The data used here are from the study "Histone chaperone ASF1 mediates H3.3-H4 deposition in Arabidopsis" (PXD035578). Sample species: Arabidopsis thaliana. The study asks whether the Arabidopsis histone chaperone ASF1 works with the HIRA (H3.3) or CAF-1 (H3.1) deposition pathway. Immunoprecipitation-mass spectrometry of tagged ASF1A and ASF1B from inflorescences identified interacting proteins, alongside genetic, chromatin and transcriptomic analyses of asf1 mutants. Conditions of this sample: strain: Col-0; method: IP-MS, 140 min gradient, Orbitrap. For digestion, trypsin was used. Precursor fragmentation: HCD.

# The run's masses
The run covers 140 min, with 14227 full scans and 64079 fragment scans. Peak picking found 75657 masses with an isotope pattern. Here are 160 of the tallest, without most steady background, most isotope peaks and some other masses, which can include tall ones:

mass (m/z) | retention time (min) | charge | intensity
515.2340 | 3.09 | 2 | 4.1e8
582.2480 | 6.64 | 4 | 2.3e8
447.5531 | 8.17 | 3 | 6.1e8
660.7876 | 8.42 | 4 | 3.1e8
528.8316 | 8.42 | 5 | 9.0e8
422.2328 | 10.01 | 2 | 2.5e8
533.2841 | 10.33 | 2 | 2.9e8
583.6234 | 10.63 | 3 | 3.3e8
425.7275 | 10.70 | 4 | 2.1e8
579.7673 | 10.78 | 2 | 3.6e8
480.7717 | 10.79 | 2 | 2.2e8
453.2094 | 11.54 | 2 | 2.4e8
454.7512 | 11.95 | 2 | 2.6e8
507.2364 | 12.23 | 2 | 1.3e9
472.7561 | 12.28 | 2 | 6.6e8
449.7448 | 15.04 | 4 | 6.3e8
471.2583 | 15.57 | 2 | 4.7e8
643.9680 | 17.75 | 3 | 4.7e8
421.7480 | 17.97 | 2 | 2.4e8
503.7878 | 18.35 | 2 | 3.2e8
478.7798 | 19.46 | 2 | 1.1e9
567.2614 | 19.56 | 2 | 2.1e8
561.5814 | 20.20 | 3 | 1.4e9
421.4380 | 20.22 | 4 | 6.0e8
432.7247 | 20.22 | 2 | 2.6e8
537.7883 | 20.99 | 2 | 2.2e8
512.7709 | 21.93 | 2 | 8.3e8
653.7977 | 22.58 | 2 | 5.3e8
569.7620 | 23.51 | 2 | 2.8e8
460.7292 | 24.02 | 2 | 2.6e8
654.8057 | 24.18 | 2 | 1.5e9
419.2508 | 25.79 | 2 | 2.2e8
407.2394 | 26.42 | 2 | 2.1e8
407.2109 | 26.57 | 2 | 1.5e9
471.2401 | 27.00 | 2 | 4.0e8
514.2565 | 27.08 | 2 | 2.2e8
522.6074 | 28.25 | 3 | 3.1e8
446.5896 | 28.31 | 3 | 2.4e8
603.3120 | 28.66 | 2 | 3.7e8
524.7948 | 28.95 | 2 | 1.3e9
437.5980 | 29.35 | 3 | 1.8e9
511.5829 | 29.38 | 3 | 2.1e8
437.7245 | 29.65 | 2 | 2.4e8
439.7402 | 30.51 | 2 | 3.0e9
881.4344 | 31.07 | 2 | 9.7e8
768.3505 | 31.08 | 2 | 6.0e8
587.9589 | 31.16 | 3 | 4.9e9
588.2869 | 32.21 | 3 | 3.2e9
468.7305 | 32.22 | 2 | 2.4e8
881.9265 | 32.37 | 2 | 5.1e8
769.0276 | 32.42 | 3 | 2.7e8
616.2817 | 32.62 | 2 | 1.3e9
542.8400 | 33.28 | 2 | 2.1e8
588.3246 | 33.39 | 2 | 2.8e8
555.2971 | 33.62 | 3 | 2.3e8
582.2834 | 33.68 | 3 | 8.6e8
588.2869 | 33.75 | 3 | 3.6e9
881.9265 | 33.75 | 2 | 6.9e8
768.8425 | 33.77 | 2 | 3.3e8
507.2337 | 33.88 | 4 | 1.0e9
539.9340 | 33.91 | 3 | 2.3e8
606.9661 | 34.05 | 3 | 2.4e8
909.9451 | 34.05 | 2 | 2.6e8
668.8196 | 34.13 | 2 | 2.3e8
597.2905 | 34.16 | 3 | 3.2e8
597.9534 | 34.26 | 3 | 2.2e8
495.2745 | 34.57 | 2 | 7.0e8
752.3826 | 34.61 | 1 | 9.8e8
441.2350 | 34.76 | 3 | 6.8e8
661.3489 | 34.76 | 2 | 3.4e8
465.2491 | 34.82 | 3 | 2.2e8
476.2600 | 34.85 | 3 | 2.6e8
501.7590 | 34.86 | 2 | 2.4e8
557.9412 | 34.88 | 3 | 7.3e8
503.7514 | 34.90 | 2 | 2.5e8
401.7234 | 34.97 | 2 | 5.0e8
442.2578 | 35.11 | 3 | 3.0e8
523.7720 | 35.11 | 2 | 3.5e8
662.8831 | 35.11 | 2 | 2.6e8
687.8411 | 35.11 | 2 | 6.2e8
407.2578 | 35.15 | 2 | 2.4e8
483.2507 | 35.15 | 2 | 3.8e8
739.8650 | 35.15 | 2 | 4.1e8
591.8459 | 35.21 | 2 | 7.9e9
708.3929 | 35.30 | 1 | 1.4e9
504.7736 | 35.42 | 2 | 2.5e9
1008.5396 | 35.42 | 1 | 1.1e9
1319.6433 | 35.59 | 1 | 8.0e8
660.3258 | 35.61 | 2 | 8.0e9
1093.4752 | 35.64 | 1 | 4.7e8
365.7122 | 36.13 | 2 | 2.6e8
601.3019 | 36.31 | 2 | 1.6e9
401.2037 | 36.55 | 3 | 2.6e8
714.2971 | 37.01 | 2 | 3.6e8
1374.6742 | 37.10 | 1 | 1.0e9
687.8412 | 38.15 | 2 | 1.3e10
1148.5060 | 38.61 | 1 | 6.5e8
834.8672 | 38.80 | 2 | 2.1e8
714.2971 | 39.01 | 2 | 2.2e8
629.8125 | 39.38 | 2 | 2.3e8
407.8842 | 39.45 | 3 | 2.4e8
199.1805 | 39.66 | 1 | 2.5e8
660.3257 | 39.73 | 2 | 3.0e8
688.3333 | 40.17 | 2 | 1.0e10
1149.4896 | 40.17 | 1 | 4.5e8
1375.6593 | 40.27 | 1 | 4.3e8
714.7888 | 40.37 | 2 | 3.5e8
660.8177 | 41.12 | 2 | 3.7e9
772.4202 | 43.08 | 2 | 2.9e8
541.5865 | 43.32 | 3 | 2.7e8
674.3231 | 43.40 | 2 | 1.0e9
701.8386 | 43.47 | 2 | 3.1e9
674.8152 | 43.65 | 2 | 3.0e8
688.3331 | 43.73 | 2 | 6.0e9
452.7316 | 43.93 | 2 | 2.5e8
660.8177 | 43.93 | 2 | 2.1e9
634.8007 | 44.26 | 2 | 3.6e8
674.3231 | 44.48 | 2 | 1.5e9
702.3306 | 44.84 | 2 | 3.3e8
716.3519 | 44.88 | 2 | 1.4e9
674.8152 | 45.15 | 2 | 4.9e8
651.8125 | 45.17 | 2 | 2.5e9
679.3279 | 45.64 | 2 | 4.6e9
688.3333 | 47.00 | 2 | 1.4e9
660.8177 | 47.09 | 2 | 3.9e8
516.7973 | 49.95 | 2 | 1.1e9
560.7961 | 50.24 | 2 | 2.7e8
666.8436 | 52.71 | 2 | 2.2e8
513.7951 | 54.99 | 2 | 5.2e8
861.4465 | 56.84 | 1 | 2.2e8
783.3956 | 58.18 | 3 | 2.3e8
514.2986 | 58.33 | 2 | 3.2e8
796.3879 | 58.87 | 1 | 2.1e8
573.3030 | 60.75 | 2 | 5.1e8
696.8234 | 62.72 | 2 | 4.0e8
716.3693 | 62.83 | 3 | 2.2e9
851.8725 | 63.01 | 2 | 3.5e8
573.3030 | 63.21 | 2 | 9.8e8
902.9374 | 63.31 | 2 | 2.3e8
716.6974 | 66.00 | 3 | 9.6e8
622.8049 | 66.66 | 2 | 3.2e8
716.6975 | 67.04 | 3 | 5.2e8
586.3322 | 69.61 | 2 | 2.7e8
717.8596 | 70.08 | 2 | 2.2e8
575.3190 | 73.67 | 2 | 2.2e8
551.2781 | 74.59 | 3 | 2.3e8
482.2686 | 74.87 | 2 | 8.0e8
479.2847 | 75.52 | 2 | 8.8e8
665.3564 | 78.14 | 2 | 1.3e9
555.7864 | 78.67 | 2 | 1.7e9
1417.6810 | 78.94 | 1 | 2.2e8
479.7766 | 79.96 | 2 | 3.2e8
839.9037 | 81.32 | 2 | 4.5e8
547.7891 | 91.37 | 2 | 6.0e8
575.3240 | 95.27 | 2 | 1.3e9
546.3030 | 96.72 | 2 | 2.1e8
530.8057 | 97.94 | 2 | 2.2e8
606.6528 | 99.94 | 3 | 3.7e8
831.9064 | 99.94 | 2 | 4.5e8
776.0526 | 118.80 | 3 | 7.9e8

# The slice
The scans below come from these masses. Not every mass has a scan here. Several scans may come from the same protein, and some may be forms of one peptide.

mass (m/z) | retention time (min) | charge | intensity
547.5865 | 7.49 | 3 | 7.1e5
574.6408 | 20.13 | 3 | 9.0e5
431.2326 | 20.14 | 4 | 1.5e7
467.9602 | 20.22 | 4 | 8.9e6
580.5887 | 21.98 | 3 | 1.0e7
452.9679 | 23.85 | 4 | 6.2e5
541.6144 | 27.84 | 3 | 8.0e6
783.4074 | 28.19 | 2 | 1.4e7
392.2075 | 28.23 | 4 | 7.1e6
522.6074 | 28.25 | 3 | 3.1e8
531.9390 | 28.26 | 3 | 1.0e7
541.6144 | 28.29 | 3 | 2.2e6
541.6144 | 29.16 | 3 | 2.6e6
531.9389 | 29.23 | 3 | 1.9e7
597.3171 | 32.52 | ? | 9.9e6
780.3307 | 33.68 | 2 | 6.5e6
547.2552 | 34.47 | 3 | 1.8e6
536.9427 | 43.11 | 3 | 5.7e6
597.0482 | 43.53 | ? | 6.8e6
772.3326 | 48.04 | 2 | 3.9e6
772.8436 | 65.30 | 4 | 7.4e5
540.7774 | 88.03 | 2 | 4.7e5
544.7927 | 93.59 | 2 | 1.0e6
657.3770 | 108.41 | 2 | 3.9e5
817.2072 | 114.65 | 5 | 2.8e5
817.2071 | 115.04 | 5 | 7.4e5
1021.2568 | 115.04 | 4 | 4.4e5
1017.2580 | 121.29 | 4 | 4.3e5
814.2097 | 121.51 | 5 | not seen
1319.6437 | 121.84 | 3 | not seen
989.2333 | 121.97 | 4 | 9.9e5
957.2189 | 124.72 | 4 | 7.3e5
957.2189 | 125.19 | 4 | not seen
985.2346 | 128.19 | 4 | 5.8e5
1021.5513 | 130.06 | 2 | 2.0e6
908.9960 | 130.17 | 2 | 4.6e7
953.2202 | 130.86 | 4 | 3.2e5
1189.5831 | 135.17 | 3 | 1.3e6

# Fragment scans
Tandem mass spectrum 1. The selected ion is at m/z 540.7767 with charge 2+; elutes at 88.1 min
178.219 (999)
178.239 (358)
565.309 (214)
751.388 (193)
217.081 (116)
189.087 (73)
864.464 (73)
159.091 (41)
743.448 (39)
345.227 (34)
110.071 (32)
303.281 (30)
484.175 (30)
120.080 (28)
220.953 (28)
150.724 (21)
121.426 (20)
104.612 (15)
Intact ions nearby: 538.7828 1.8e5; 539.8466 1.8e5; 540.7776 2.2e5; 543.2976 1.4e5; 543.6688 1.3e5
Top hit: SELWGYLGR (near certain)
From: Decapping 5-like protein (DCP5-L, Q9FH77)
Fragment ions: 345.227 [y3], 565.309 [y5], 751.388 [y6], 864.464 [y7], 217.081 [b2], 189.087 [a2], 159.091 [immonium W]

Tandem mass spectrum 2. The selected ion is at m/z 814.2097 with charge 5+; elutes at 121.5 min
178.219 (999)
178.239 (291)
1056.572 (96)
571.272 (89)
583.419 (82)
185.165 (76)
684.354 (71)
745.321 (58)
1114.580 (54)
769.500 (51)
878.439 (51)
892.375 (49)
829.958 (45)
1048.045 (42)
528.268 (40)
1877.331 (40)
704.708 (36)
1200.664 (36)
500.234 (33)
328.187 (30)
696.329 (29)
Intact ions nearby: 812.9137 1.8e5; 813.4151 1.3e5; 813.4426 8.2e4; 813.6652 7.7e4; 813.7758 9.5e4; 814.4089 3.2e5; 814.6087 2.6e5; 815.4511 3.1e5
Top hit: KQDKTENDAADTGDYMIKPQSFTPAIDTSQWPILLK via the M+1 peak (toss-up)
From: H/ACA ribonucleoprotein complex subunit 4 (CBF5, Q9LD90), if the peptide is right
Fragment ions: 583.419 [y5], 769.500 [y6], 1200.664 [y10], 745.321 [b14++], 892.375 [b16++]

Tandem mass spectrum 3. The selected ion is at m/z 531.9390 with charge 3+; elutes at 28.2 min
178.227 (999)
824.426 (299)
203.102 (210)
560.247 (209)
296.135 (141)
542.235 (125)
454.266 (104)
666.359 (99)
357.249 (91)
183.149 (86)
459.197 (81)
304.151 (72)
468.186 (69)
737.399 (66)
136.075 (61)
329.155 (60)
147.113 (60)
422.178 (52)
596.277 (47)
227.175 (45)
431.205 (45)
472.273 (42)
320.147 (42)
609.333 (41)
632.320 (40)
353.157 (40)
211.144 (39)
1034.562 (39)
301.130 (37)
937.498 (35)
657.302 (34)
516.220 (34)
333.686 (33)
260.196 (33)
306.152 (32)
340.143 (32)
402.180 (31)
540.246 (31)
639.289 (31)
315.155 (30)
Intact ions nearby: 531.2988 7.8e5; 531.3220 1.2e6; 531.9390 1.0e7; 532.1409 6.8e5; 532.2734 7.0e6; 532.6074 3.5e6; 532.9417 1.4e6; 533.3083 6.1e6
Top hit: TGHYTPISAGHS[Formyl]PLK (very likely)
From: H/ACA ribonucleoprotein complex subunit 4 (CBF5, Q9LD90)
Fragment ions: 147.113 [y1], 260.196 [y2], 357.249 [y3], 472.273 [y4], 609.333 [y5], 666.359 [y6], 333.686 [y6++], 737.399 [y7], 824.426 [y8], 937.498 [y9], 1034.562 [y10], 296.135 [b3], 459.197 [b4], 560.247 [b5], 657.302 [b6], 329.155 [b6++], 454.266 [y4-H2O], 542.235 [b5-H2O], 639.289 [b6-H2O], 320.147 [b6-H2O++], 431.205 [a4], 183.149 [int PI-CO], 211.144 [int PI], 301.130 [int HY], 353.157 [int SAGH], 402.180 [int HYT], 136.075 [immonium Y]

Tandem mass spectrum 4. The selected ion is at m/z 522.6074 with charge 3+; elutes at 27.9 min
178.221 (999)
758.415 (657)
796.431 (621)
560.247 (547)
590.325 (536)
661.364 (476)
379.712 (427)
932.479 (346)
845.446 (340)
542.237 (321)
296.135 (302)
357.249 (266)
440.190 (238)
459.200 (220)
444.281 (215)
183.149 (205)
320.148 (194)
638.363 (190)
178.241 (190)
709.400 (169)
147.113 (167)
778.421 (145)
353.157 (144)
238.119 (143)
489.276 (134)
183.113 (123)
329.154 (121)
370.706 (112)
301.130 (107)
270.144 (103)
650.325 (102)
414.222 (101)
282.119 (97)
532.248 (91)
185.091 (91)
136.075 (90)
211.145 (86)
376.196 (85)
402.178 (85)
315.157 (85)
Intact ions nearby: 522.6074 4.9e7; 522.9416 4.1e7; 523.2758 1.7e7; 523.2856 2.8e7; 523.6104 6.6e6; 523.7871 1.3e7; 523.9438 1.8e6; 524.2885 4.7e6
Compared with scan 3, the neutral mass is about 27.99 Da lighter. The peaks in common include that scan's b3, b4, b5, b6++, y1 and y3. Moved by the same mass: that scan's y4 to 444.281, y6 to 638.363, y7 to 709.400, y8 to 796.431.
Top hit: TGHYTPISAGHSPLK (near certain)
From: H/ACA ribonucleoprotein complex subunit 4 (CBF5, Q9LD90)
Fragment ions: 147.113 [y1], 357.249 [y3], 444.281 [y4], 638.363 [y6], 709.400 [y7], 796.431 [y8], 296.135 [b3], 459.200 [b4], 560.247 [b5], 329.154 [b6++], 778.421 [y8-H2O], 542.237 [b5-H2O], 320.148 [b6-H2O++], 532.248 [a5], 282.119 [int GHS], 353.157 [int SAGH], 402.178 [int HYT], 136.075 [immonium Y]
Likely co-fragmented peptide: LSSPATLNSR, 2+, precursor 523.29. Ions: 376.196 [y3], 489.276 [y4], 590.325 [y5], 661.364 [y6], 758.415 [y7], 845.446 [y8], 932.479 [y9]

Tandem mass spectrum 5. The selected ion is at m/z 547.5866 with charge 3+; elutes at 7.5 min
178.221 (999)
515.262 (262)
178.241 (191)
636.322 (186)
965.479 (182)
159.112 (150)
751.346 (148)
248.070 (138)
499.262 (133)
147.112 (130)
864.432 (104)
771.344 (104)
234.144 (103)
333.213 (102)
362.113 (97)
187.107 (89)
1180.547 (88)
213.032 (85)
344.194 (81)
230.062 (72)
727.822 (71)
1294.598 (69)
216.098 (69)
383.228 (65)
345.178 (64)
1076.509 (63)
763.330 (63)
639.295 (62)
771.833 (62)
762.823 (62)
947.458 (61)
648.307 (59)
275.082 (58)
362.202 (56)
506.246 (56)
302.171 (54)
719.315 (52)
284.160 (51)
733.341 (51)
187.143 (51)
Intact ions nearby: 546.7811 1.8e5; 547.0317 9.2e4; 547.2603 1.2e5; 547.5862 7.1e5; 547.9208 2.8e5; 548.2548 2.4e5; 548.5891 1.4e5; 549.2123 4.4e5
Top hit: VSC[Carbamidomethyl]NSQTLDHHQSK (near certain)
From: Zinc-finger homeodomain protein 5 (ZHD5, Q9FRL5)
Fragment ions: 147.112 [y1], 234.144 [y2], 362.202 [y3], 499.262 [y4], 636.322 [y5], 751.346 [y6], 864.432 [y7], 965.479 [y8], 727.822 [y12++], 771.344 [y13++], 187.107 [b2], 344.194 [y3-H2O], 345.178 [y3-NH3], 733.341 [y6-H2O], 1076.509 [y9-NH3], 639.295 [y11-NH3++], 719.315 [y12-NH3++], 762.823 [y13-NH3++], 159.112 [a2], 216.098 [int SQ], 248.070 [int SC[Carbamidomethyl]], 275.082 [int C[Carbamidomethyl]N], 362.113 [int SC[Carbamidomethyl]N], 763.330 [y13-NH3++ iso1]

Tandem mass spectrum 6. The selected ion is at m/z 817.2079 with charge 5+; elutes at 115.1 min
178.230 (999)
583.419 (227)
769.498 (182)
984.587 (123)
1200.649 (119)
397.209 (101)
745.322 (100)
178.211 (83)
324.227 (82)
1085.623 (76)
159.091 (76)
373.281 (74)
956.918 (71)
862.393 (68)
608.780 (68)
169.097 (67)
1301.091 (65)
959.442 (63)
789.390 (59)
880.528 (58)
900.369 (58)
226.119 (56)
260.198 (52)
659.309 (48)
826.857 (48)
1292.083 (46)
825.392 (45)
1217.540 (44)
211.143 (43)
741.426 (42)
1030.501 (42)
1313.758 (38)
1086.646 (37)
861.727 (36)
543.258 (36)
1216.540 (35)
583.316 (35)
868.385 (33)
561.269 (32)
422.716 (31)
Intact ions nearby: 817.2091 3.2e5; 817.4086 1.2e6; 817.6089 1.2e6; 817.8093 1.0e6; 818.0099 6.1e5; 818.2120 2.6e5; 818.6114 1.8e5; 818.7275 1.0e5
Top hit: KQDKTENDAADTGDYM[Oxidation]IKPQSFTPAIDTSQWPILLK (very likely)
From: H/ACA ribonucleoprotein complex subunit 4 (CBF5, Q9LD90)
Fragment ions: 260.198 [y2], 373.281 [y3], 583.419 [y5], 769.498 [y6], 984.587 [y8], 1085.623 [y9], 1200.649 [y10], 1313.758 [y11], 741.426 [y13++], 422.716 [b7++], 959.442 [b8], 1216.540 [b11], 608.780 [b11++], 659.309 [b12++], 745.322 [b14++], 826.857 [b15++], 900.369 [b16++], 956.918 [b17++], 1301.091 [b23++], 880.528 [y7-NH3], 583.316 [b5-H2O], 1292.083 [b23-H2O++], 169.097 [int PA], 211.143 [int PI], 226.119 [int PQ], 324.227 [int PIL], 397.209 [int PAID], 561.269 [int PQSFT], 159.091 [immonium W], 1217.540 [b11 iso1]

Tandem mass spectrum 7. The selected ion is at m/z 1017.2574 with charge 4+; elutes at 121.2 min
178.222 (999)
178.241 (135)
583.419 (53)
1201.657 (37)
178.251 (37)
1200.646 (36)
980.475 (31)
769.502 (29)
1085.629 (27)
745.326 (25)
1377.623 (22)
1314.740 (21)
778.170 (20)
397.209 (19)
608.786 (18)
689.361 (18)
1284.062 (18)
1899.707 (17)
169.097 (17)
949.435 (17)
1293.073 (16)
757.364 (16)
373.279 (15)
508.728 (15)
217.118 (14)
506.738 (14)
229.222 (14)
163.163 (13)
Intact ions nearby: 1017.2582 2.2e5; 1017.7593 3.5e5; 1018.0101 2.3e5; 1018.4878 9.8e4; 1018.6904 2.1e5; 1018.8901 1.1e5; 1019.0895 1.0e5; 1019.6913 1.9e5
Against scan 6, the neutral mass is about 16.00 Da lighter. Recurring here: scan 6's b11++, b14++, y3, y5, y6, y9 and y10. Moved by the same mass, divided by the ion's charge: scan 6's b23++ to 1293.073.
Top hit: KQDKTENDAADTGDYMIKPQSFTPAIDTSQWPILLK (toss-up)
From: H/ACA ribonucleoprotein complex subunit 4 (CBF5, Q9LD90), if the peptide is right
Fragment ions: 373.279 [y3], 583.419 [y5], 769.502 [y6], 1085.629 [y9], 1200.646 [y10], 608.786 [b11++], 745.326 [b14++], 1293.073 [b23++], 506.738 [b9-H2O++], 1201.657 [y10 iso1]

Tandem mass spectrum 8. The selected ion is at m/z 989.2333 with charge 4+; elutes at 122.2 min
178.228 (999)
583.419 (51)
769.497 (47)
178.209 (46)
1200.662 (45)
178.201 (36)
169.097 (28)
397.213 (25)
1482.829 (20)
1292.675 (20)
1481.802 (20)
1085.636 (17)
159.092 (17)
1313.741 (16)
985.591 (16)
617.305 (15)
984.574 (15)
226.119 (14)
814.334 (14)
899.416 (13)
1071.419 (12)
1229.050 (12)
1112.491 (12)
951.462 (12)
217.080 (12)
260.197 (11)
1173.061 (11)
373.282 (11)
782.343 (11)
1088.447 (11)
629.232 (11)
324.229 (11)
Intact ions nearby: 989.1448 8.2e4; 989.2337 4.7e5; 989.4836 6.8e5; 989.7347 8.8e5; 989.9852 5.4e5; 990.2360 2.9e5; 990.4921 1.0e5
Against scan 6, this peptide measures about 128.10 Da lighter. Shared peaks include that scan's y2, y3, y5, y6, y8, y9, y10 and y11. Moved by the same mass: that scan's b11 to 1088.447 (b10 here).
Top hit: QDKTENDAADTGDYM[Oxidation]IKPQSFTPAIDTSQWPILLK (very likely)
From: H/ACA ribonucleoprotein complex subunit 4 (CBF5, Q9LD90)
Fragment ions: 260.197 [y2], 373.282 [y3], 583.419 [y5], 769.497 [y6], 984.574 [y8], 1085.636 [y9], 1200.662 [y10], 1313.741 [y11], 1088.447 [b10], 1071.419 [b10-NH3], 159.092 [immonium W]

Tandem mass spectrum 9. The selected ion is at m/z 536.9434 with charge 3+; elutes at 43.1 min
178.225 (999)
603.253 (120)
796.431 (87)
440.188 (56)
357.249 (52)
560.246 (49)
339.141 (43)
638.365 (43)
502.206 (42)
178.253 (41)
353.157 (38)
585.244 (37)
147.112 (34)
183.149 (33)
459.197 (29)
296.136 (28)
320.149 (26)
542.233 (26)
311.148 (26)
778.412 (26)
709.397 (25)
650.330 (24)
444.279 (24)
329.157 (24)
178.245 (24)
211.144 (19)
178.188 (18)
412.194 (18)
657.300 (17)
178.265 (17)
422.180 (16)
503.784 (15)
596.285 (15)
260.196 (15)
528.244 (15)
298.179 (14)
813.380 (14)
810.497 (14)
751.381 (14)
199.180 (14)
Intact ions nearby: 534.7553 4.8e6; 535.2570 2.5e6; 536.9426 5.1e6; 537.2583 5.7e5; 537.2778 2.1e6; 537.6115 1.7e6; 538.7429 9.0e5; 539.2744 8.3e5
Relative to scan 4, this peptide measures about 43.01 Da heavier. The peaks in common include that scan's y1, y3, y4, y6, y7 and y8. Moved by the same mass: that scan's b3 to 339.141, b4 to 502.206, b5 to 603.253.
Top hit: [Carbamyl]-TGHYTPISAGHSPLK (very likely)
From: H/ACA ribonucleoprotein complex subunit 4 (CBF5, Q9LD90)
Fragment ions: 147.112 [y1], 260.196 [y2], 357.249 [y3], 444.279 [y4], 638.365 [y6], 709.397 [y7], 796.431 [y8], 503.784 [y10++], 339.141 [b3], 502.206 [b4], 603.253 [b5], 813.380 [b7], 778.412 [y8-H2O], 585.244 [b5-H2O], 311.148 [a3], 353.157 [int SAGH], 459.197 [int GHYT]

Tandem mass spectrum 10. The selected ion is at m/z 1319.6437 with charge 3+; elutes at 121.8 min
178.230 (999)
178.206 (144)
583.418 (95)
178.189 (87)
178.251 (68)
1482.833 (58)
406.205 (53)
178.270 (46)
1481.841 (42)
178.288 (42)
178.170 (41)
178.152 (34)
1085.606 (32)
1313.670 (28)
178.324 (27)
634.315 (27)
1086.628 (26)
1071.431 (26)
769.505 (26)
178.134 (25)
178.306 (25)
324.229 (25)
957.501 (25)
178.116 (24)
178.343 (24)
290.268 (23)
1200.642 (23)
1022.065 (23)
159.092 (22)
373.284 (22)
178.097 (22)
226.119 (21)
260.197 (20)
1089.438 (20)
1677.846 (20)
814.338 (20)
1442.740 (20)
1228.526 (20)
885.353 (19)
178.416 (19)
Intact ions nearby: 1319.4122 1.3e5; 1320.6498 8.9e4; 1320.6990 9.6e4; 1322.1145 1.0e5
Top hit: QDKTENDAADTGDYM[Oxidation]IKPQSFTPAIDTSQWPILLK via the M+3 peak (toss-up); else QDKTEN[Deamidated]DAADTGDYM[Oxidation]IKPQSFTPAIDTSQWPILLK via the M+2 peak (long shot)
The 1 Da shift has two readings: isotope or deamidation.
From: H/ACA ribonucleoprotein complex subunit 4 (CBF5, Q9LD90), if the peptide is right
Fragment ions for the first candidate: 260.197 [y2], 373.284 [y3], 583.418 [y5], 769.505 [y6], 1200.642 [y10], 1481.841 [y13], 1085.606 [y19++], 885.353 [b8-NH3], 1071.431 [b10-NH3], 1228.526 [b12-H2O], 159.092 [immonium W], 1482.833 [y13 iso1]

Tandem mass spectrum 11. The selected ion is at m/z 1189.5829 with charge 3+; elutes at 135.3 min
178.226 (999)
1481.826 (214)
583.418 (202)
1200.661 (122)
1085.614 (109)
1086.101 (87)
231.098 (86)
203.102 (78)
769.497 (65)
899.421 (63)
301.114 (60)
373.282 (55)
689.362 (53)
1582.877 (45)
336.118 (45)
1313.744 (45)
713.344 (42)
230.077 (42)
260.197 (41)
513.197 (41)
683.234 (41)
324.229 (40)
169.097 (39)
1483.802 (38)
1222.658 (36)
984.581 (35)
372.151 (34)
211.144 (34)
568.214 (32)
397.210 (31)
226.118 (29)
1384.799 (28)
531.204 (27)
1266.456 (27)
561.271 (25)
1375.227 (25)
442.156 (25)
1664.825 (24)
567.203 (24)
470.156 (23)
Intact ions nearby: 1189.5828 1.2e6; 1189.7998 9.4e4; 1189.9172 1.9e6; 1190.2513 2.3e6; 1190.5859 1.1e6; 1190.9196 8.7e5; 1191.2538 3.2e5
Against scan 8, the neutral mass is about 387.18 Da lighter. Recurring here: that scan's y2, y3, y5, y6, y8, y10 and y11.
Top hit: TENDAADTGDYMIKPQSFTPAIDTSQWPILLK (very likely)
From: H/ACA ribonucleoprotein complex subunit 4 (CBF5, Q9LD90)
Fragment ions: 260.197 [y2], 373.282 [y3], 583.418 [y5], 769.497 [y6], 984.581 [y8], 1200.661 [y10], 1313.744 [y11], 1384.799 [y12], 1481.826 [y13], 1582.877 [y14], 1375.227 [y24++], 231.098 [b2], 531.204 [b5], 442.156 [b4-H2O], 513.197 [b5-H2O], 1266.456 [b12-H2O], 203.102 [a2], 169.097 [int PA], 211.144 [int PI], 226.118 [int PQ], 230.077 [int ND], 301.114 [int NDA], 324.229 [int PIL], 336.118 [int GDY], 372.151 [int NDAA], 397.210 [int PAID], 561.271 [int PQSFT]

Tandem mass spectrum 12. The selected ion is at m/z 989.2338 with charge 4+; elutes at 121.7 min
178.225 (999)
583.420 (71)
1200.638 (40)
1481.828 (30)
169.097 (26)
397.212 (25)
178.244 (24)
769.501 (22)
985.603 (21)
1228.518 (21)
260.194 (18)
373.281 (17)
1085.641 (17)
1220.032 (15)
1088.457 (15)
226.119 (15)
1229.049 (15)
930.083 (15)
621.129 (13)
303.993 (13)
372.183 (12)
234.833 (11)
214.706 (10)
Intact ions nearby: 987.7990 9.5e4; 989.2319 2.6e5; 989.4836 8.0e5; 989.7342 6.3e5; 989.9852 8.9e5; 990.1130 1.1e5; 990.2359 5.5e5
Same precursor as scan 8 and at about the same time. The peaks in common include scan 8's b10, y2, y3, y5, y6, y9 and y10.
Top hit: QDKTENDAADTGDYM[Oxidation]IKPQSFTPAIDTSQWPILLK (very likely)
From: H/ACA ribonucleoprotein complex subunit 4 (CBF5, Q9LD90)
Fragment ions: 260.194 [y2], 373.281 [y3], 583.420 [y5], 769.501 [y6], 1085.641 [y9], 1200.638 [y10], 1481.828 [y13], 372.183 [b3], 1088.457 [b10], 1228.518 [b12-H2O]

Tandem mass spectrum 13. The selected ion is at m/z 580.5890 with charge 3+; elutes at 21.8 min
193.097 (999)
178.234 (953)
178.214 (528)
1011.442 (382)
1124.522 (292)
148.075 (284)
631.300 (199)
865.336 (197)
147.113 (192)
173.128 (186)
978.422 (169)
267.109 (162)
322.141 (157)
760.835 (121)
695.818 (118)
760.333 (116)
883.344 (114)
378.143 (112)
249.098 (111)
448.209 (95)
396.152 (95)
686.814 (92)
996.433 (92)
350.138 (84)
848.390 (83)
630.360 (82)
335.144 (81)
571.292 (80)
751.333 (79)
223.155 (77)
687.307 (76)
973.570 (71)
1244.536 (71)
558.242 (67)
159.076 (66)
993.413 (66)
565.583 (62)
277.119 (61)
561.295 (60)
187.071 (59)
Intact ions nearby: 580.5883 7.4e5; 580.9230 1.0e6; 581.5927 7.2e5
Top hit: none found

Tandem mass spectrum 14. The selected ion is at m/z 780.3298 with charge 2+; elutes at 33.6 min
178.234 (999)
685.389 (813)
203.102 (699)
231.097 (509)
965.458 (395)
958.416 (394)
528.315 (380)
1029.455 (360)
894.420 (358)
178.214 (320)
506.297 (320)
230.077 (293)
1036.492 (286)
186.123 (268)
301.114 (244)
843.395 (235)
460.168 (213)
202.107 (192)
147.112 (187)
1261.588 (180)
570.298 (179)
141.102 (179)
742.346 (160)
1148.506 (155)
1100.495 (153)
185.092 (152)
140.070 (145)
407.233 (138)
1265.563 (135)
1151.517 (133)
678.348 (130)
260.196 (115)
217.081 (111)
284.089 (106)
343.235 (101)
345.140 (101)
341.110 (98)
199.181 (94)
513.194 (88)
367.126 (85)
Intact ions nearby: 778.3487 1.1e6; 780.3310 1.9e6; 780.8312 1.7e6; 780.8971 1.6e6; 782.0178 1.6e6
Top hit: TENDAADTGDYM[Oxidation]IK (near certain)
From: H/ACA ribonucleoprotein complex subunit 4 (CBF5, Q9LD90)
Fragment ions: 147.112 [y1], 260.196 [y2], 407.233 [y3], 570.298 [y4], 742.346 [y6], 843.395 [y7], 958.416 [y8], 1029.455 [y9], 1100.495 [y10], 231.097 [b2], 345.140 [b3], 460.168 [b4], 343.235 [y3-CH4SO], 506.297 [y4-CH4SO], 678.348 [y6-CH4SO], 894.420 [y8-CH4SO], 965.458 [y9-CH4SO], 1036.492 [y10-CH4SO], 1151.517 [y11-CH4SO], 1265.563 [y12-CH4SO], 513.194 [b5-H2O], 203.102 [a2], 301.114 [int NDA]

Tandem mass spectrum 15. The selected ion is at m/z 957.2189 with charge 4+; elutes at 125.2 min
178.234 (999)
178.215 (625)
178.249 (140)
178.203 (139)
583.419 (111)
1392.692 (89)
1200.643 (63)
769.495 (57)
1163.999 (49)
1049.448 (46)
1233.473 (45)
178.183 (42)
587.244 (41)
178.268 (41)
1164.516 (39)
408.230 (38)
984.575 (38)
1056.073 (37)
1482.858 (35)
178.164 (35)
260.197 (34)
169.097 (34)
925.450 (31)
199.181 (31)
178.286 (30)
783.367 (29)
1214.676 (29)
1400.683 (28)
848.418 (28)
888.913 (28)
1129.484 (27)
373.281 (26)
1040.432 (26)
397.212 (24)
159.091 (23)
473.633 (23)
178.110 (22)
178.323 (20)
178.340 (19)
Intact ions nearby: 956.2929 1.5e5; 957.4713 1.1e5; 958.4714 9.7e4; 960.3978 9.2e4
Against scan 8, the neutral mass is about 128.06 Da lighter. Recurring here: that scan's y2, y3, y5, y6, y8 and y10.
Top hit: DKTENDAADTGDYM[Oxidation]IKPQSFTPAIDTSQWPILLK (toss-up)
From: H/ACA ribonucleoprotein complex subunit 4 (CBF5, Q9LD90), if the peptide is right
Fragment ions: 260.197 [y2], 373.281 [y3], 583.419 [y5], 769.495 [y6], 984.575 [y8], 1200.643 [y10], 1233.473 [b12], 1040.432 [b19-NH3++], 1163.999 [b21-H2O++], 1164.516 [b21-NH3++], 159.091 [immonium W]

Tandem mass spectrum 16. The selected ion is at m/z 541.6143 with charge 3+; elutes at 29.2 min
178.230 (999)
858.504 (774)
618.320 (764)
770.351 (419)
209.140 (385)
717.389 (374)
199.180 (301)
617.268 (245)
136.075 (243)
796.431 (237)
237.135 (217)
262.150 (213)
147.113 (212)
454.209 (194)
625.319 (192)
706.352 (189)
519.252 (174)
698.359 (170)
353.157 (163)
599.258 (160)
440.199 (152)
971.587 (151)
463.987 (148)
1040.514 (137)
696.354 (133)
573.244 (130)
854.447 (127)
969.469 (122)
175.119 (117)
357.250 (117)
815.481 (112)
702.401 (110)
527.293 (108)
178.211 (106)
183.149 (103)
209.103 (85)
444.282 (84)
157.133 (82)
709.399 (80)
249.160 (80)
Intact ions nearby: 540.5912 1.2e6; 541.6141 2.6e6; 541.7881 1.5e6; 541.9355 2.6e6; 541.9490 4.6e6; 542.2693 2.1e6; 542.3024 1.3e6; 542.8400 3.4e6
Top hit: TGH[Carbamidomethyl]YTPISAGHSPLK (toss-up); else [Carbamidomethyl]-TGHYTPISAGHSPLK (long shot)
Positional isomers that this scan does not fully resolve.
From: H/ACA ribonucleoprotein complex subunit 4 (CBF5, Q9LD90), if the peptide is right
Fragment ions for the first candidate: 147.113 [y1], 357.250 [y3], 444.282 [y4], 709.399 [y7], 796.431 [y8], 353.157 [b3], 617.268 [b5], 599.258 [b5-H2O], 136.075 [immonium Y]

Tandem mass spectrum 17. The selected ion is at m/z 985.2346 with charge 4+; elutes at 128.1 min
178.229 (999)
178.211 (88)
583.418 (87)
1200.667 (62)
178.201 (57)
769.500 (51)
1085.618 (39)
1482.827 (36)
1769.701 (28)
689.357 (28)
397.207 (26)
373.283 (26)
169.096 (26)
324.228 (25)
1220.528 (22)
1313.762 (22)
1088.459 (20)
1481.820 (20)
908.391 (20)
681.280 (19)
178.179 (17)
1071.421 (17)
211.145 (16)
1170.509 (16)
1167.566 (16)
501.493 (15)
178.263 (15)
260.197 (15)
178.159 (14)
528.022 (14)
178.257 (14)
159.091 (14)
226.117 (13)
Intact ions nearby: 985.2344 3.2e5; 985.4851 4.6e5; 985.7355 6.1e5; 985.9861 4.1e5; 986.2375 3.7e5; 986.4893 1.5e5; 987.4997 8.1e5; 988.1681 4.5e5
Relative to scan 8, this peptide measures about 15.99 Da lighter. The peaks in common include that scan's b10, y2, y3, y5, y6, y10 and y11.
Top hit: QDKTENDAADTGDYMIKPQSFTPAIDTSQWPILLK (very likely)
From: H/ACA ribonucleoprotein complex subunit 4 (CBF5, Q9LD90)
Fragment ions: 260.197 [y2], 373.283 [y3], 583.418 [y5], 769.500 [y6], 1200.667 [y10], 1313.762 [y11], 1481.820 [y13], 1088.459 [b10], 681.280 [b13++], 1071.421 [b10-NH3], 1220.528 [b22-NH3++], 324.228 [int PIL], 397.207 [int PAID], 159.091 [immonium W]

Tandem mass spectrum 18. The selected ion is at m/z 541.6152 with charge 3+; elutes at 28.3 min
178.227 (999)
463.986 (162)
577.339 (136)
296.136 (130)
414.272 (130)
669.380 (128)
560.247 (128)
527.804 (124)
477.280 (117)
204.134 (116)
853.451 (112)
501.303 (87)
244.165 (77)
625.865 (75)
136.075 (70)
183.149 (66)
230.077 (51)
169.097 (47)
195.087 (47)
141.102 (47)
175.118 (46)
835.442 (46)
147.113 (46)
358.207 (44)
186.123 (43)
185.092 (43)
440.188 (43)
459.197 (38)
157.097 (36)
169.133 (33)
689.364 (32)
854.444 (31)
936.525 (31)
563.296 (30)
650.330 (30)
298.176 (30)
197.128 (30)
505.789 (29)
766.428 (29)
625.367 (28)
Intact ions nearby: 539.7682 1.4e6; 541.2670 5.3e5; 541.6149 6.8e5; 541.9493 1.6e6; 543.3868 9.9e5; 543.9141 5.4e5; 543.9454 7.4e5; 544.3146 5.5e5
Top hit: no reliable match

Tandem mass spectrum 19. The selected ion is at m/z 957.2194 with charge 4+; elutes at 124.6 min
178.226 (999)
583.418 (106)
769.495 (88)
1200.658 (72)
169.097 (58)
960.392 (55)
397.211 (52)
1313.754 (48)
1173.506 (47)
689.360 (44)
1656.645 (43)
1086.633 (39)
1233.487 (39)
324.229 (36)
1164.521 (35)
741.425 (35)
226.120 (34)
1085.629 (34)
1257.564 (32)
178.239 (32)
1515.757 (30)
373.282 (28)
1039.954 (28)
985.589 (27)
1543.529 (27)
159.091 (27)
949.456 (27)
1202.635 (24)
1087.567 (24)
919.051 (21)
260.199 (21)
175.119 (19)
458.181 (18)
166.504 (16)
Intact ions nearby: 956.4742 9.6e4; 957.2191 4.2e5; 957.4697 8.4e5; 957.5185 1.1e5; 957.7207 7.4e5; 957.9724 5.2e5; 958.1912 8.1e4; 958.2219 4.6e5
Relative to scan 8, this peptide measures about 128.06 Da lighter. Recurring here: scan 8's y2, y3, y5, y6, y9, y10 and y11. Moved by the same mass: that scan's b10 to 960.392 (b9 here).
Top hit: DKTENDAADTGDYM[Oxidation]IKPQSFTPAIDTSQWPILLK (very likely)
From: H/ACA ribonucleoprotein complex subunit 4 (CBF5, Q9LD90)
Fragment ions: 260.199 [y2], 373.282 [y3], 583.418 [y5], 769.495 [y6], 1085.629 [y9], 1200.658 [y10], 1313.754 [y11], 741.425 [y13++], 960.392 [b9], 1233.487 [b12], 1656.645 [b15], 226.120 [b2-H2O], 1039.954 [b19-H2O++], 1164.521 [b21-NH3++], 324.229 [int PIL], 397.211 [int PAID], 159.091 [immonium W], 1086.633 [y9 iso1]

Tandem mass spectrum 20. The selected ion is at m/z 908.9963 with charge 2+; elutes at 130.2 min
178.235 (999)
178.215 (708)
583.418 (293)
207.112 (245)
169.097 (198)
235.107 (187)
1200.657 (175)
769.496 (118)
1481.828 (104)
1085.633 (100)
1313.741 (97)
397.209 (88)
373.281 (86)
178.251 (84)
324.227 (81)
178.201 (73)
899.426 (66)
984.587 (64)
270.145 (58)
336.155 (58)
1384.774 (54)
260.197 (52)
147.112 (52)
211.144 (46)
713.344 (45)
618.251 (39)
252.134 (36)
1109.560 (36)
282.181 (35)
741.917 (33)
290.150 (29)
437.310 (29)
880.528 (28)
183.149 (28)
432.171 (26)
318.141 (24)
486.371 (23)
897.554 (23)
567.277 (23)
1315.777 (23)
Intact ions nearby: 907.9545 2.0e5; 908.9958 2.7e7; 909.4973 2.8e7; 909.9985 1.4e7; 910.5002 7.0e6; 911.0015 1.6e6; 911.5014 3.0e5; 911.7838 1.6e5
Relative to scan 11, this peptide measures about 1749.75 Da lighter. Recurring here: scan 11's y3, y5, y6, y8, y10, y11, y12 and y13.
Top hit: SFTPAIDTSQWPILLK (near certain)
From: H/ACA ribonucleoprotein complex subunit 4 (CBF5, Q9LD90)
Fragment ions: 147.112 [y1], 260.197 [y2], 373.281 [y3], 583.418 [y5], 769.496 [y6], 897.554 [y7], 984.587 [y8], 1085.633 [y9], 1200.657 [y10], 1313.741 [y11], 1384.774 [y12], 1481.828 [y13], 235.107 [b2], 336.155 [b3], 880.528 [y7-NH3], 318.141 [b3-H2O], 207.112 [a2], 252.134 [int TPA-H2O], 270.145 [int TPA], 282.181 [int PAI], 324.227 [int PIL], 397.209 [int PAID], 432.171 [int DTSQ], 437.310 [int PILL]

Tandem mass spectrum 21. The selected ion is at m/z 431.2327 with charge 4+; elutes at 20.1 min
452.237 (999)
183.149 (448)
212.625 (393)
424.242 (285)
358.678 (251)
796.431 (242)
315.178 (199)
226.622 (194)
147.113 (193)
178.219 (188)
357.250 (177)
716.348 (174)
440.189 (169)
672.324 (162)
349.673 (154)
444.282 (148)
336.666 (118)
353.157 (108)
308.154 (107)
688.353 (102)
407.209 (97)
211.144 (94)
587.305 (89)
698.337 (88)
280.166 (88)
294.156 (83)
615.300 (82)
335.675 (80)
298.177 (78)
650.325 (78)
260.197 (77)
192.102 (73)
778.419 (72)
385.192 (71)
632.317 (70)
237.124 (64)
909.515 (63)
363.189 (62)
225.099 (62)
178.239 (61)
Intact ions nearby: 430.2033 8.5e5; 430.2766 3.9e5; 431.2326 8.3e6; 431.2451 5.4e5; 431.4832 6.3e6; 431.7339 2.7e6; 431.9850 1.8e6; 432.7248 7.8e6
Relative to scan 4, this peptide measures about 156.10 Da heavier. Shared peaks include that scan's y1, y3, y4 and y8. Moved by the same mass: scan 4's b3 to 452.237 (b4 here), b4 to 615.300 (b5 here), b5 to 716.348 (b6 here).
Top hit: RTGHYTPISAGHSPLK (near certain)
From: H/ACA ribonucleoprotein complex subunit 4 (CBF5, Q9LD90)
Fragment ions: 147.113 [y1], 260.197 [y2], 357.250 [y3], 444.282 [y4], 796.431 [y8], 909.515 [y9], 315.178 [b3], 452.237 [b4], 226.622 [b4++], 615.300 [b5], 308.154 [b5++], 716.348 [b6], 358.678 [b6++], 778.419 [y8-H2O], 698.337 [b6-H2O], 349.673 [b6-H2O++], 424.242 [a4], 587.305 [a5], 688.353 [a6], 183.149 [int PI-CO], 211.144 [int PI], 225.099 [int HS], 280.166 [int PIS-H2O], 298.177 [int PIS], 353.157 [int SAGH]

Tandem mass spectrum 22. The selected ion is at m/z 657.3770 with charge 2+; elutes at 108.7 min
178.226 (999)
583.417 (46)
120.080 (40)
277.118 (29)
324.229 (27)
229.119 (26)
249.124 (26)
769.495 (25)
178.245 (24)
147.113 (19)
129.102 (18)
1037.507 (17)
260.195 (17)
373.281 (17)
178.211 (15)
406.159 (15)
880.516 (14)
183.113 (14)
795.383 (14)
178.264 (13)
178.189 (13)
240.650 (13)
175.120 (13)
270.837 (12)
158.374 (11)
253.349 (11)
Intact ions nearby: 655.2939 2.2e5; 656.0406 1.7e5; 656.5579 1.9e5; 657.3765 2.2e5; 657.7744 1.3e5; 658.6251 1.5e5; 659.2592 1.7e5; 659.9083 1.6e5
Relative to scan 20, the neutral mass is about 503.24 Da lighter. Recurring here: that scan's y1, y2, y3, y5 and y6.
Top hit: IDTSQWPILLK (very likely)
From: H/ACA ribonucleoprotein complex subunit 4 (CBF5, Q9LD90)
Fragment ions: 147.113 [y1], 260.195 [y2], 373.281 [y3], 583.417 [y5], 769.495 [y6], 229.119 [b2], 129.102 [y1-H2O]

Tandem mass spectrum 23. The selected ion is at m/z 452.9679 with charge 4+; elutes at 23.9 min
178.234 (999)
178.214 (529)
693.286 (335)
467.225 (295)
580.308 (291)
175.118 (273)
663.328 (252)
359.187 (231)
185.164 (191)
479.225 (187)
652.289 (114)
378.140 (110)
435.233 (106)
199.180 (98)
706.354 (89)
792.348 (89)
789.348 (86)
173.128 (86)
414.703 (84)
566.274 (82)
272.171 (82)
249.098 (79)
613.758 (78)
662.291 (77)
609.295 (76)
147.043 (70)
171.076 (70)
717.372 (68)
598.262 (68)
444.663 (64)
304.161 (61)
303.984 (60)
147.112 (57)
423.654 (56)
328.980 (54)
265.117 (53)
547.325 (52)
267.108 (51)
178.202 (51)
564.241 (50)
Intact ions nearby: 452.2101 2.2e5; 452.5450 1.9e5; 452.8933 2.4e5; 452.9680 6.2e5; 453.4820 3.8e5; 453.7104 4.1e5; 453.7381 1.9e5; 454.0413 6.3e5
Top hit: IITSAPGAGDHHGC[Carbamidomethyl]PYR (very likely)
From: Probable DNA primase large subunit (At1g67320, Q84WJ2)
Fragment ions: 175.118 [y1], 435.233 [y3], 652.289 [y5], 789.348 [y6], 613.758 [y11++], 662.291 [y12++], 199.180 [a2]

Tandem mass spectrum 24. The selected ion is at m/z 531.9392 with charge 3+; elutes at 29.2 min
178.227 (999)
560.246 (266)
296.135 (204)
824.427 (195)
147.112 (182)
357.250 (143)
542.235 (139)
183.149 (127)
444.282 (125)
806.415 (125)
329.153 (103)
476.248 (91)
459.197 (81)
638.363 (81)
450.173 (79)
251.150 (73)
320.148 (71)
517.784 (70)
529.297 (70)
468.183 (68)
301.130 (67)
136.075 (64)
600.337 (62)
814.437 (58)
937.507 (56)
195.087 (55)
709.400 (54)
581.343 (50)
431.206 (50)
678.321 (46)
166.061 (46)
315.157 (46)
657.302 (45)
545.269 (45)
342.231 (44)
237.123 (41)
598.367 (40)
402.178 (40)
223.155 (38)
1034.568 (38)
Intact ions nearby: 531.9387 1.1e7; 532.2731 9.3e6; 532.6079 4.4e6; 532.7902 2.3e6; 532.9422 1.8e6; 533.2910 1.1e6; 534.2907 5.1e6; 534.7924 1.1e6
The same precursor as scan 3. A modification may sit on another residue here, which would move the fragments between the two sites. Recurring here: scan 3's b5, b6, b6++, y1, y3, y8, y9 and y10.
Top hit: TGHYTPIS[Formyl]AGHSPLK (very likely)
From: H/ACA ribonucleoprotein complex subunit 4 (CBF5, Q9LD90)
Fragment ions: 147.112 [y1], 357.250 [y3], 444.282 [y4], 581.343 [y5], 638.363 [y6], 709.400 [y7], 824.427 [y8], 937.507 [y9], 1034.568 [y10], 517.784 [y10++], 296.135 [b3], 459.197 [b4], 560.246 [b5], 657.302 [b6], 329.153 [b6++], 806.415 [y8-H2O], 542.235 [b5-H2O], 320.148 [b6-H2O++], 431.206 [a4], 195.087 [int GH], 301.130 [int HY], 402.178 [int HYT], 136.075 [immonium Y]

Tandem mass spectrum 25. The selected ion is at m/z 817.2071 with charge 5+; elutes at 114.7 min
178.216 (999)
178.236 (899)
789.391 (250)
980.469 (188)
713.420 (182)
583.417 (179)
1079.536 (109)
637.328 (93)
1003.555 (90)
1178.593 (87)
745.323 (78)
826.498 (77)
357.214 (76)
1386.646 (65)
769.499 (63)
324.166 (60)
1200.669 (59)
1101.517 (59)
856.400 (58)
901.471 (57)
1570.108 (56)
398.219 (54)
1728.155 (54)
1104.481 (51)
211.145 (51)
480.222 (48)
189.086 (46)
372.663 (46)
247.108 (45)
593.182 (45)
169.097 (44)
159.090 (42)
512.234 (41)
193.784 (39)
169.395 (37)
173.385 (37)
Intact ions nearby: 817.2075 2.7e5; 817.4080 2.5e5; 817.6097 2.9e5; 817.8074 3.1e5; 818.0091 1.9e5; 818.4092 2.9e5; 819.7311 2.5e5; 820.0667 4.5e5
The same precursor as scan 6 and at about the same time. Recurring here: scan 6's b14++, y5, y6 and y10.
Top hit: KQDKTENDAADTGDYM[Oxidation]IKPQSFTPAIDTSQWPILLK (toss-up)
From: H/ACA ribonucleoprotein complex subunit 4 (CBF5, Q9LD90), if the peptide is right
Fragment ions: 583.417 [y5], 769.499 [y6], 1200.669 [y10], 480.222 [b8++], 1101.517 [b10], 745.323 [b14++], 159.090 [immonium W]

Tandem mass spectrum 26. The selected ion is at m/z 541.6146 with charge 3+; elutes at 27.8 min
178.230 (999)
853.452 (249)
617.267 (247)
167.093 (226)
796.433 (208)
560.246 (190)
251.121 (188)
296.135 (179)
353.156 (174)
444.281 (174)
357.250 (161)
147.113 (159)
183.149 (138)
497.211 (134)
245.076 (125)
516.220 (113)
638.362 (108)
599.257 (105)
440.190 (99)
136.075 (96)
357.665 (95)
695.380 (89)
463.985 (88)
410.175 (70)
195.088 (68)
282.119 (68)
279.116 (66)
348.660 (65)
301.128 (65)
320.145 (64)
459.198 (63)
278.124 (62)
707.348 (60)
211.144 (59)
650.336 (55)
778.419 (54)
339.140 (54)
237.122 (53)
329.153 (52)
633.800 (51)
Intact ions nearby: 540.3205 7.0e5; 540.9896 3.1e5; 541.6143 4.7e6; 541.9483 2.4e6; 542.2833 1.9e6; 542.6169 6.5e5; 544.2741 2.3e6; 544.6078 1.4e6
Top hit: [Carbamidomethyl]-TGHYTPISAGHSPLK (long shot); else TGHYTPISAGH[Carbamidomethyl]SPLK (long shot); else TGH[Carbamidomethyl]YTPISAGHSPLK (long shot)
Positional isomers that this scan does not fully resolve.
From: H/ACA ribonucleoprotein complex subunit 4 (CBF5, Q9LD90), if the peptide is right
Fragment ions for the first candidate: 147.113 [y1], 357.250 [y3], 444.281 [y4], 638.362 [y6], 796.433 [y8], 353.156 [b3], 516.220 [b4], 617.267 [b5], 357.665 [b6++], 633.800 [b12++], 778.419 [y8-H2O], 599.257 [b5-H2O], 348.660 [b6-H2O++], 282.119 [int GHS], 459.198 [int GHYT], 136.075 [immonium Y]

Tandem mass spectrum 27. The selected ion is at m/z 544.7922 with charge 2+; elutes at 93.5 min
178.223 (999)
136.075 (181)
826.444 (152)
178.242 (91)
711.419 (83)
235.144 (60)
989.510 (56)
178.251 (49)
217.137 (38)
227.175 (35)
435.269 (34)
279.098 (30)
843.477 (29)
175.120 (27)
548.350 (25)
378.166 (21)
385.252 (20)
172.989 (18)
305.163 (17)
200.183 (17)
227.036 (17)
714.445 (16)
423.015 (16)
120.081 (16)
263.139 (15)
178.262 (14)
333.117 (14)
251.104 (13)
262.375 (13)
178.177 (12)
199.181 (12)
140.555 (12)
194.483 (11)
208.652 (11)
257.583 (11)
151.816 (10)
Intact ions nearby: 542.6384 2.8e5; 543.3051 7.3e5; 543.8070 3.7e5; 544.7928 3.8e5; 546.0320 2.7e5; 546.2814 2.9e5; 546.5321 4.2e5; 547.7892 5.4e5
Top hit: VYDYILFR (near certain)
From: Decapping 5-like protein (DCP5-L, Q9FH77)
Fragment ions: 175.120 [y1], 435.269 [y3], 548.350 [y4], 711.419 [y5], 826.444 [y6], 989.510 [y7], 263.139 [b2], 378.166 [b3], 305.163 [y2-NH3], 235.144 [a2], 120.081 [immonium F], 136.075 [immonium Y]

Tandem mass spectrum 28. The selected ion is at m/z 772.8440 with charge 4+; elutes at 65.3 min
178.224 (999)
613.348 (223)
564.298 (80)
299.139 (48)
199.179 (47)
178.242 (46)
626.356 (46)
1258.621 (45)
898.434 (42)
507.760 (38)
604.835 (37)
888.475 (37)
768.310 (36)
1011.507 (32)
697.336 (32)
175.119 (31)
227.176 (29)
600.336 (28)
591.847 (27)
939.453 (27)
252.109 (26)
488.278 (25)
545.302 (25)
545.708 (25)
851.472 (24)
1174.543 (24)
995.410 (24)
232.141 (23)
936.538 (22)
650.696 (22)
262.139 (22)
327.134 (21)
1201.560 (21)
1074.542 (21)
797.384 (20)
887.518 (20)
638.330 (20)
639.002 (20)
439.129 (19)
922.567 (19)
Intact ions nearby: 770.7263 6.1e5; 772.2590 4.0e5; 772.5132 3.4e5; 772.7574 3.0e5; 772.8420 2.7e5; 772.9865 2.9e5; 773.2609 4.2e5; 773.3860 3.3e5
Top hit: NHAASVGGSVHDGC[Carbamidomethyl]GEFM[Oxidation]PSGEEGTIEALR via the M+1 peak (toss-up)
From: Zinc-finger homeodomain protein 5 (ZHD5, Q9FRL5), if the peptide is right
Fragment ions: 175.119 [y1], 488.278 [y4], 888.475 [y8], 1074.542 [y10], 1258.621 [y12], 252.109 [b2], 768.310 [b16++]

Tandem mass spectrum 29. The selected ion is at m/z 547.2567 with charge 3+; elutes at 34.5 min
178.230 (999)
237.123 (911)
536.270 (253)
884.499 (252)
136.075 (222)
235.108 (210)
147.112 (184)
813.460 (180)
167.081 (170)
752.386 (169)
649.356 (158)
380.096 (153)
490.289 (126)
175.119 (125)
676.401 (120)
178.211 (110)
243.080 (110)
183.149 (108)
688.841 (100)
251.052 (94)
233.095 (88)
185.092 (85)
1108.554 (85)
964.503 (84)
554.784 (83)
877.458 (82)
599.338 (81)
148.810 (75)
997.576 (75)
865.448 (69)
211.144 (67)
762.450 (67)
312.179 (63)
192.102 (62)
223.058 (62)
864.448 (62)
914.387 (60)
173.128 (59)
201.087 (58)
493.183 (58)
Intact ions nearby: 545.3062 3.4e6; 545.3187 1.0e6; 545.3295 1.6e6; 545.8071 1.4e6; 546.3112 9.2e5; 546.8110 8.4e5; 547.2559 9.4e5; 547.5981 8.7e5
Top hit: EMDGVGSSDLISHHR (near certain)
From: Zinc-finger homeodomain protein 5 (ZHD5, Q9FRL5)
Fragment ions: 175.119 [y1], 312.179 [y2], 536.270 [y4], 649.356 [y5], 762.450 [y6], 877.458 [y7], 964.503 [y8], 1108.554 [y10], 554.784 [y10++], 243.080 [b2-H2O], 233.095 [a2]

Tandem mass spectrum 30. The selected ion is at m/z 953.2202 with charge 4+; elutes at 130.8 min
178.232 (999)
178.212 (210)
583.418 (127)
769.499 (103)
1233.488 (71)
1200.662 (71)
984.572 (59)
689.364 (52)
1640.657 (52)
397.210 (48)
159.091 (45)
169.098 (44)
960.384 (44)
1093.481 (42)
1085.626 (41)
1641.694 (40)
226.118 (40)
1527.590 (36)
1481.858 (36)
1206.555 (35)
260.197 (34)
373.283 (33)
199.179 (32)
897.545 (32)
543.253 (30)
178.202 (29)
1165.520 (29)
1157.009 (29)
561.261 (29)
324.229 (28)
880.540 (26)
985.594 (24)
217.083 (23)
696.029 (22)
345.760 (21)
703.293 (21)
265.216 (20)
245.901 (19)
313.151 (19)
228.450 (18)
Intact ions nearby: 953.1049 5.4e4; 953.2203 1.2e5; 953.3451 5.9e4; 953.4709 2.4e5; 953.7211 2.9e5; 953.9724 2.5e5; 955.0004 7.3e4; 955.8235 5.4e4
Against scan 19, the neutral mass is about 16.00 Da lighter. The peaks in common include scan 19's b9, b12, y2, y3, y5, y6, y9 and y10. Moved by the same mass: scan 19's b15 to 1640.657.
Top hit: DKTENDAADTGDYMIKPQSFTPAIDTSQWPILLK (very likely)
From: H/ACA ribonucleoprotein complex subunit 4 (CBF5, Q9LD90)
Fragment ions: 260.197 [y2], 373.283 [y3], 583.418 [y5], 769.499 [y6], 897.545 [y7], 984.572 [y8], 1085.626 [y9], 1200.662 [y10], 1481.858 [y13], 703.293 [b6], 960.384 [b9], 1233.488 [b12], 1527.590 [b14], 1640.657 [b15], 880.540 [y7-NH3], 226.118 [b2-H2O], 313.151 [int PQS], 324.229 [int PIL], 397.210 [int PAID], 159.091 [immonium W]

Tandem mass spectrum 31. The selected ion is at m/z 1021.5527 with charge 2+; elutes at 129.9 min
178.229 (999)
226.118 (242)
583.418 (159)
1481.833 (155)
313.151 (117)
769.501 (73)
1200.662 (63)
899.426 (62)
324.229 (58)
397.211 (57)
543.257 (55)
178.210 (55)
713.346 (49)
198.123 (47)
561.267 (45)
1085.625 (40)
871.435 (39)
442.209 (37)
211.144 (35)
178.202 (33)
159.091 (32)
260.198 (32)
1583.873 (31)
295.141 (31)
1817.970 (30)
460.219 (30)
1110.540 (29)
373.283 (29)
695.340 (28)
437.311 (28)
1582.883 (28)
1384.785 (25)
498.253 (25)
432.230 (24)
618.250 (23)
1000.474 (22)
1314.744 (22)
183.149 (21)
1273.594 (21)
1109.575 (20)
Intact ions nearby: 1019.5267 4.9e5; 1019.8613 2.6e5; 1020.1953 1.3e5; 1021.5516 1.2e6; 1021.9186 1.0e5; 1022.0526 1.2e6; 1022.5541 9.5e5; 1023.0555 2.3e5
Compared with scan 20, this peptide measures about 225.11 Da heavier. Shared peaks include that scan's y2, y3, y5, y6, y9, y10, y12 and y13. Moved by the same mass: that scan's b2 to 460.219 (b4 here), b3 to 561.267 (b5 here).
Top hit: PQSFTPAIDTSQWPILLK (near certain)
From: H/ACA ribonucleoprotein complex subunit 4 (CBF5, Q9LD90)
Fragment ions: 260.198 [y2], 373.283 [y3], 583.418 [y5], 769.501 [y6], 1085.625 [y9], 1200.662 [y10], 1384.785 [y12], 1481.833 [y13], 1582.883 [y14], 226.118 [b2], 313.151 [b3], 460.219 [b4], 561.267 [b5], 1273.594 [b12], 295.141 [b3-H2O], 442.209 [b4-H2O], 543.257 [b5-H2O], 198.123 [a2], 183.149 [int PI-CO], 211.144 [int PI], 324.229 [int PIL], 397.211 [int PAID], 437.311 [int PILL], 498.253 [int PAIDT], 159.091 [immonium W], 1583.873 [y14 iso1]

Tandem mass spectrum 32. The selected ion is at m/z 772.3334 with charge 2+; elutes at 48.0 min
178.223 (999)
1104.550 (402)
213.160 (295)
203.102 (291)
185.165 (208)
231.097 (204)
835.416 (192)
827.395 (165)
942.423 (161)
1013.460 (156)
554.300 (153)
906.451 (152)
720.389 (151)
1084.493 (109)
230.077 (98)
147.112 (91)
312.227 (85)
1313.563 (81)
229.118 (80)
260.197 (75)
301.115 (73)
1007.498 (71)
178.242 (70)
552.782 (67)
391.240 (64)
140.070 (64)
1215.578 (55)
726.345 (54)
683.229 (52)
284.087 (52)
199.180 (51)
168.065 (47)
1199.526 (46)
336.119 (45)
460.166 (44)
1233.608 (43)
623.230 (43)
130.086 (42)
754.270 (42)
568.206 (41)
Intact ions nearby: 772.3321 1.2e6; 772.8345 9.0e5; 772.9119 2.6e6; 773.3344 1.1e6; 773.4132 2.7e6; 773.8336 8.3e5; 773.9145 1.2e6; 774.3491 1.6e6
Compared with scan 14, this peptide measures about 15.99 Da lighter. Recurring here: that scan's b2, b4, y1 and y2. Shifted by that mass: scan 14's y3 to 391.240, y4 to 554.300, y6 to 726.345, y7 to 827.395, y8 to 942.423.
Top hit: TENDAADTGDYMIK (near certain)
From: H/ACA ribonucleoprotein complex subunit 4 (CBF5, Q9LD90)
Fragment ions: 147.112 [y1], 260.197 [y2], 391.240 [y3], 554.300 [y4], 726.345 [y6], 827.395 [y7], 942.423 [y8], 1013.460 [y9], 1084.493 [y10], 1199.526 [y11], 1313.563 [y12], 231.097 [b2], 460.166 [b4], 130.086 [y1-NH3], 203.102 [a2], 301.115 [int NDA], 336.119 [int GDY]

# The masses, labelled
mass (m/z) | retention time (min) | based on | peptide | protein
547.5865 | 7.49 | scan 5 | VSC[Carbamidomethyl]NSQTLDHHQSK | ZHD5
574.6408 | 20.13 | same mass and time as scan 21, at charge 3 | RTGHYTPISAGHSPLK | CBF5
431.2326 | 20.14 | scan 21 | RTGHYTPISAGHSPLK | CBF5
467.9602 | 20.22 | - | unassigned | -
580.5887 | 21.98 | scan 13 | unassigned | -
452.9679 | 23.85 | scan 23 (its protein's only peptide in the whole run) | IITSAPGAGDHHGC[Carbamidomethyl]PYR | At1g67320 (rests on one peptide)
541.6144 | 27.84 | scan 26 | [Carbamidomethyl]-TGHYTPISAGHSPLK (only a guess) | CBF5, if the peptide is right
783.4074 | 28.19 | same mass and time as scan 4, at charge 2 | TGHYTPISAGHSPLK | CBF5
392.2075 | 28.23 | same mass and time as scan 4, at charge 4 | TGHYTPISAGHSPLK | CBF5
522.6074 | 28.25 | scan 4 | TGHYTPISAGHSPLK | CBF5
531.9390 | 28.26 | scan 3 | TGHYTPISAGHS[Formyl]PLK | CBF5
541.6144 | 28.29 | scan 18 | unassigned | -
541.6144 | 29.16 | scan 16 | TGH[Carbamidomethyl]YTPISAGHSPLK (only a guess) | CBF5, if the peptide is right
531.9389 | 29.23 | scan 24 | TGHYTPIS[Formyl]AGHSPLK | CBF5
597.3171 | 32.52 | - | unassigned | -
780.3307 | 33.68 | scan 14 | TENDAADTGDYM[Oxidation]IK | CBF5
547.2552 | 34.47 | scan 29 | EMDGVGSSDLISHHR | ZHD5
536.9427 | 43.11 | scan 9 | [Carbamyl]-TGHYTPISAGHSPLK | CBF5
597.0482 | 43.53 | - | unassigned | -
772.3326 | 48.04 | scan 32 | TENDAADTGDYMIK | CBF5
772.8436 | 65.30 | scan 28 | NHAASVGGSVHDGC[Carbamidomethyl]GEFM[Oxidation]PSGEEGTIEALR via the M+1 peak (uncertain) | ZHD5, if the peptide is right
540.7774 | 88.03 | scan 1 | SELWGYLGR | DCP5-L
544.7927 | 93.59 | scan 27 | VYDYILFR | DCP5-L
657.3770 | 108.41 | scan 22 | IDTSQWPILLK | CBF5
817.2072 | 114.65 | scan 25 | KQDKTENDAADTGDYM[Oxidation]IKPQSFTPAIDTSQWPILLK (uncertain) | CBF5, if the peptide is right
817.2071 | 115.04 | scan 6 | KQDKTENDAADTGDYM[Oxidation]IKPQSFTPAIDTSQWPILLK | CBF5
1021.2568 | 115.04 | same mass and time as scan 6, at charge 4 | KQDKTENDAADTGDYM[Oxidation]IKPQSFTPAIDTSQWPILLK | CBF5
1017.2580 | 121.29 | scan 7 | KQDKTENDAADTGDYMIKPQSFTPAIDTSQWPILLK (uncertain) | CBF5, if the peptide is right
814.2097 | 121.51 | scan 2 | KQDKTENDAADTGDYMIKPQSFTPAIDTSQWPILLK via the M+1 peak (uncertain) | CBF5, if the peptide is right
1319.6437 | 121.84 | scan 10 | QDKTENDAADTGDYM[Oxidation]IKPQSFTPAIDTSQWPILLK via the M+3 peak (only a guess) | CBF5, if the peptide is right
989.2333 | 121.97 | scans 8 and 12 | QDKTENDAADTGDYM[Oxidation]IKPQSFTPAIDTSQWPILLK | CBF5
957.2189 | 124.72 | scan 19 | DKTENDAADTGDYM[Oxidation]IKPQSFTPAIDTSQWPILLK | CBF5
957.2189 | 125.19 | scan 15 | DKTENDAADTGDYM[Oxidation]IKPQSFTPAIDTSQWPILLK (uncertain) | CBF5, if the peptide is right
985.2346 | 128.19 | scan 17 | QDKTENDAADTGDYMIKPQSFTPAIDTSQWPILLK | CBF5
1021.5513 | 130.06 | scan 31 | PQSFTPAIDTSQWPILLK | CBF5
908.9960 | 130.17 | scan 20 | SFTPAIDTSQWPILLK | CBF5
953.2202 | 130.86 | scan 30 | DKTENDAADTGDYMIKPQSFTPAIDTSQWPILLK | CBF5
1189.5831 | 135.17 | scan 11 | TENDAADTGDYMIKPQSFTPAIDTSQWPILLK | CBF5

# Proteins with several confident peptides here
- Scans 1 and 27: 2 peptides of Decapping 5-like protein (DCP5-L, Q9FH77). These scans cover residues 88-95 and 443-451 of its 571 residues.
- Scans 3, 4, 6, 8, 9, 11, 12, 14, 17, 19, 20, 21, 22, 24, 30, 31 and 32: 10 peptides of H/ACA ribonucleoprotein complex subunit 4 (CBF5, Q9LD90). These scans cover residues 13-48 and 56-71 of its 565 residues. Scans 2, 7, 10, 15, 16, 25 and 26 may belong here too.
- Scans 5 and 29: 2 peptides of Zinc-finger homeodomain protein 5 (ZHD5, Q9FRL5). These scans cover residues 46-59 and 125-139 of its 309 residues. Scan 28 may belong here too.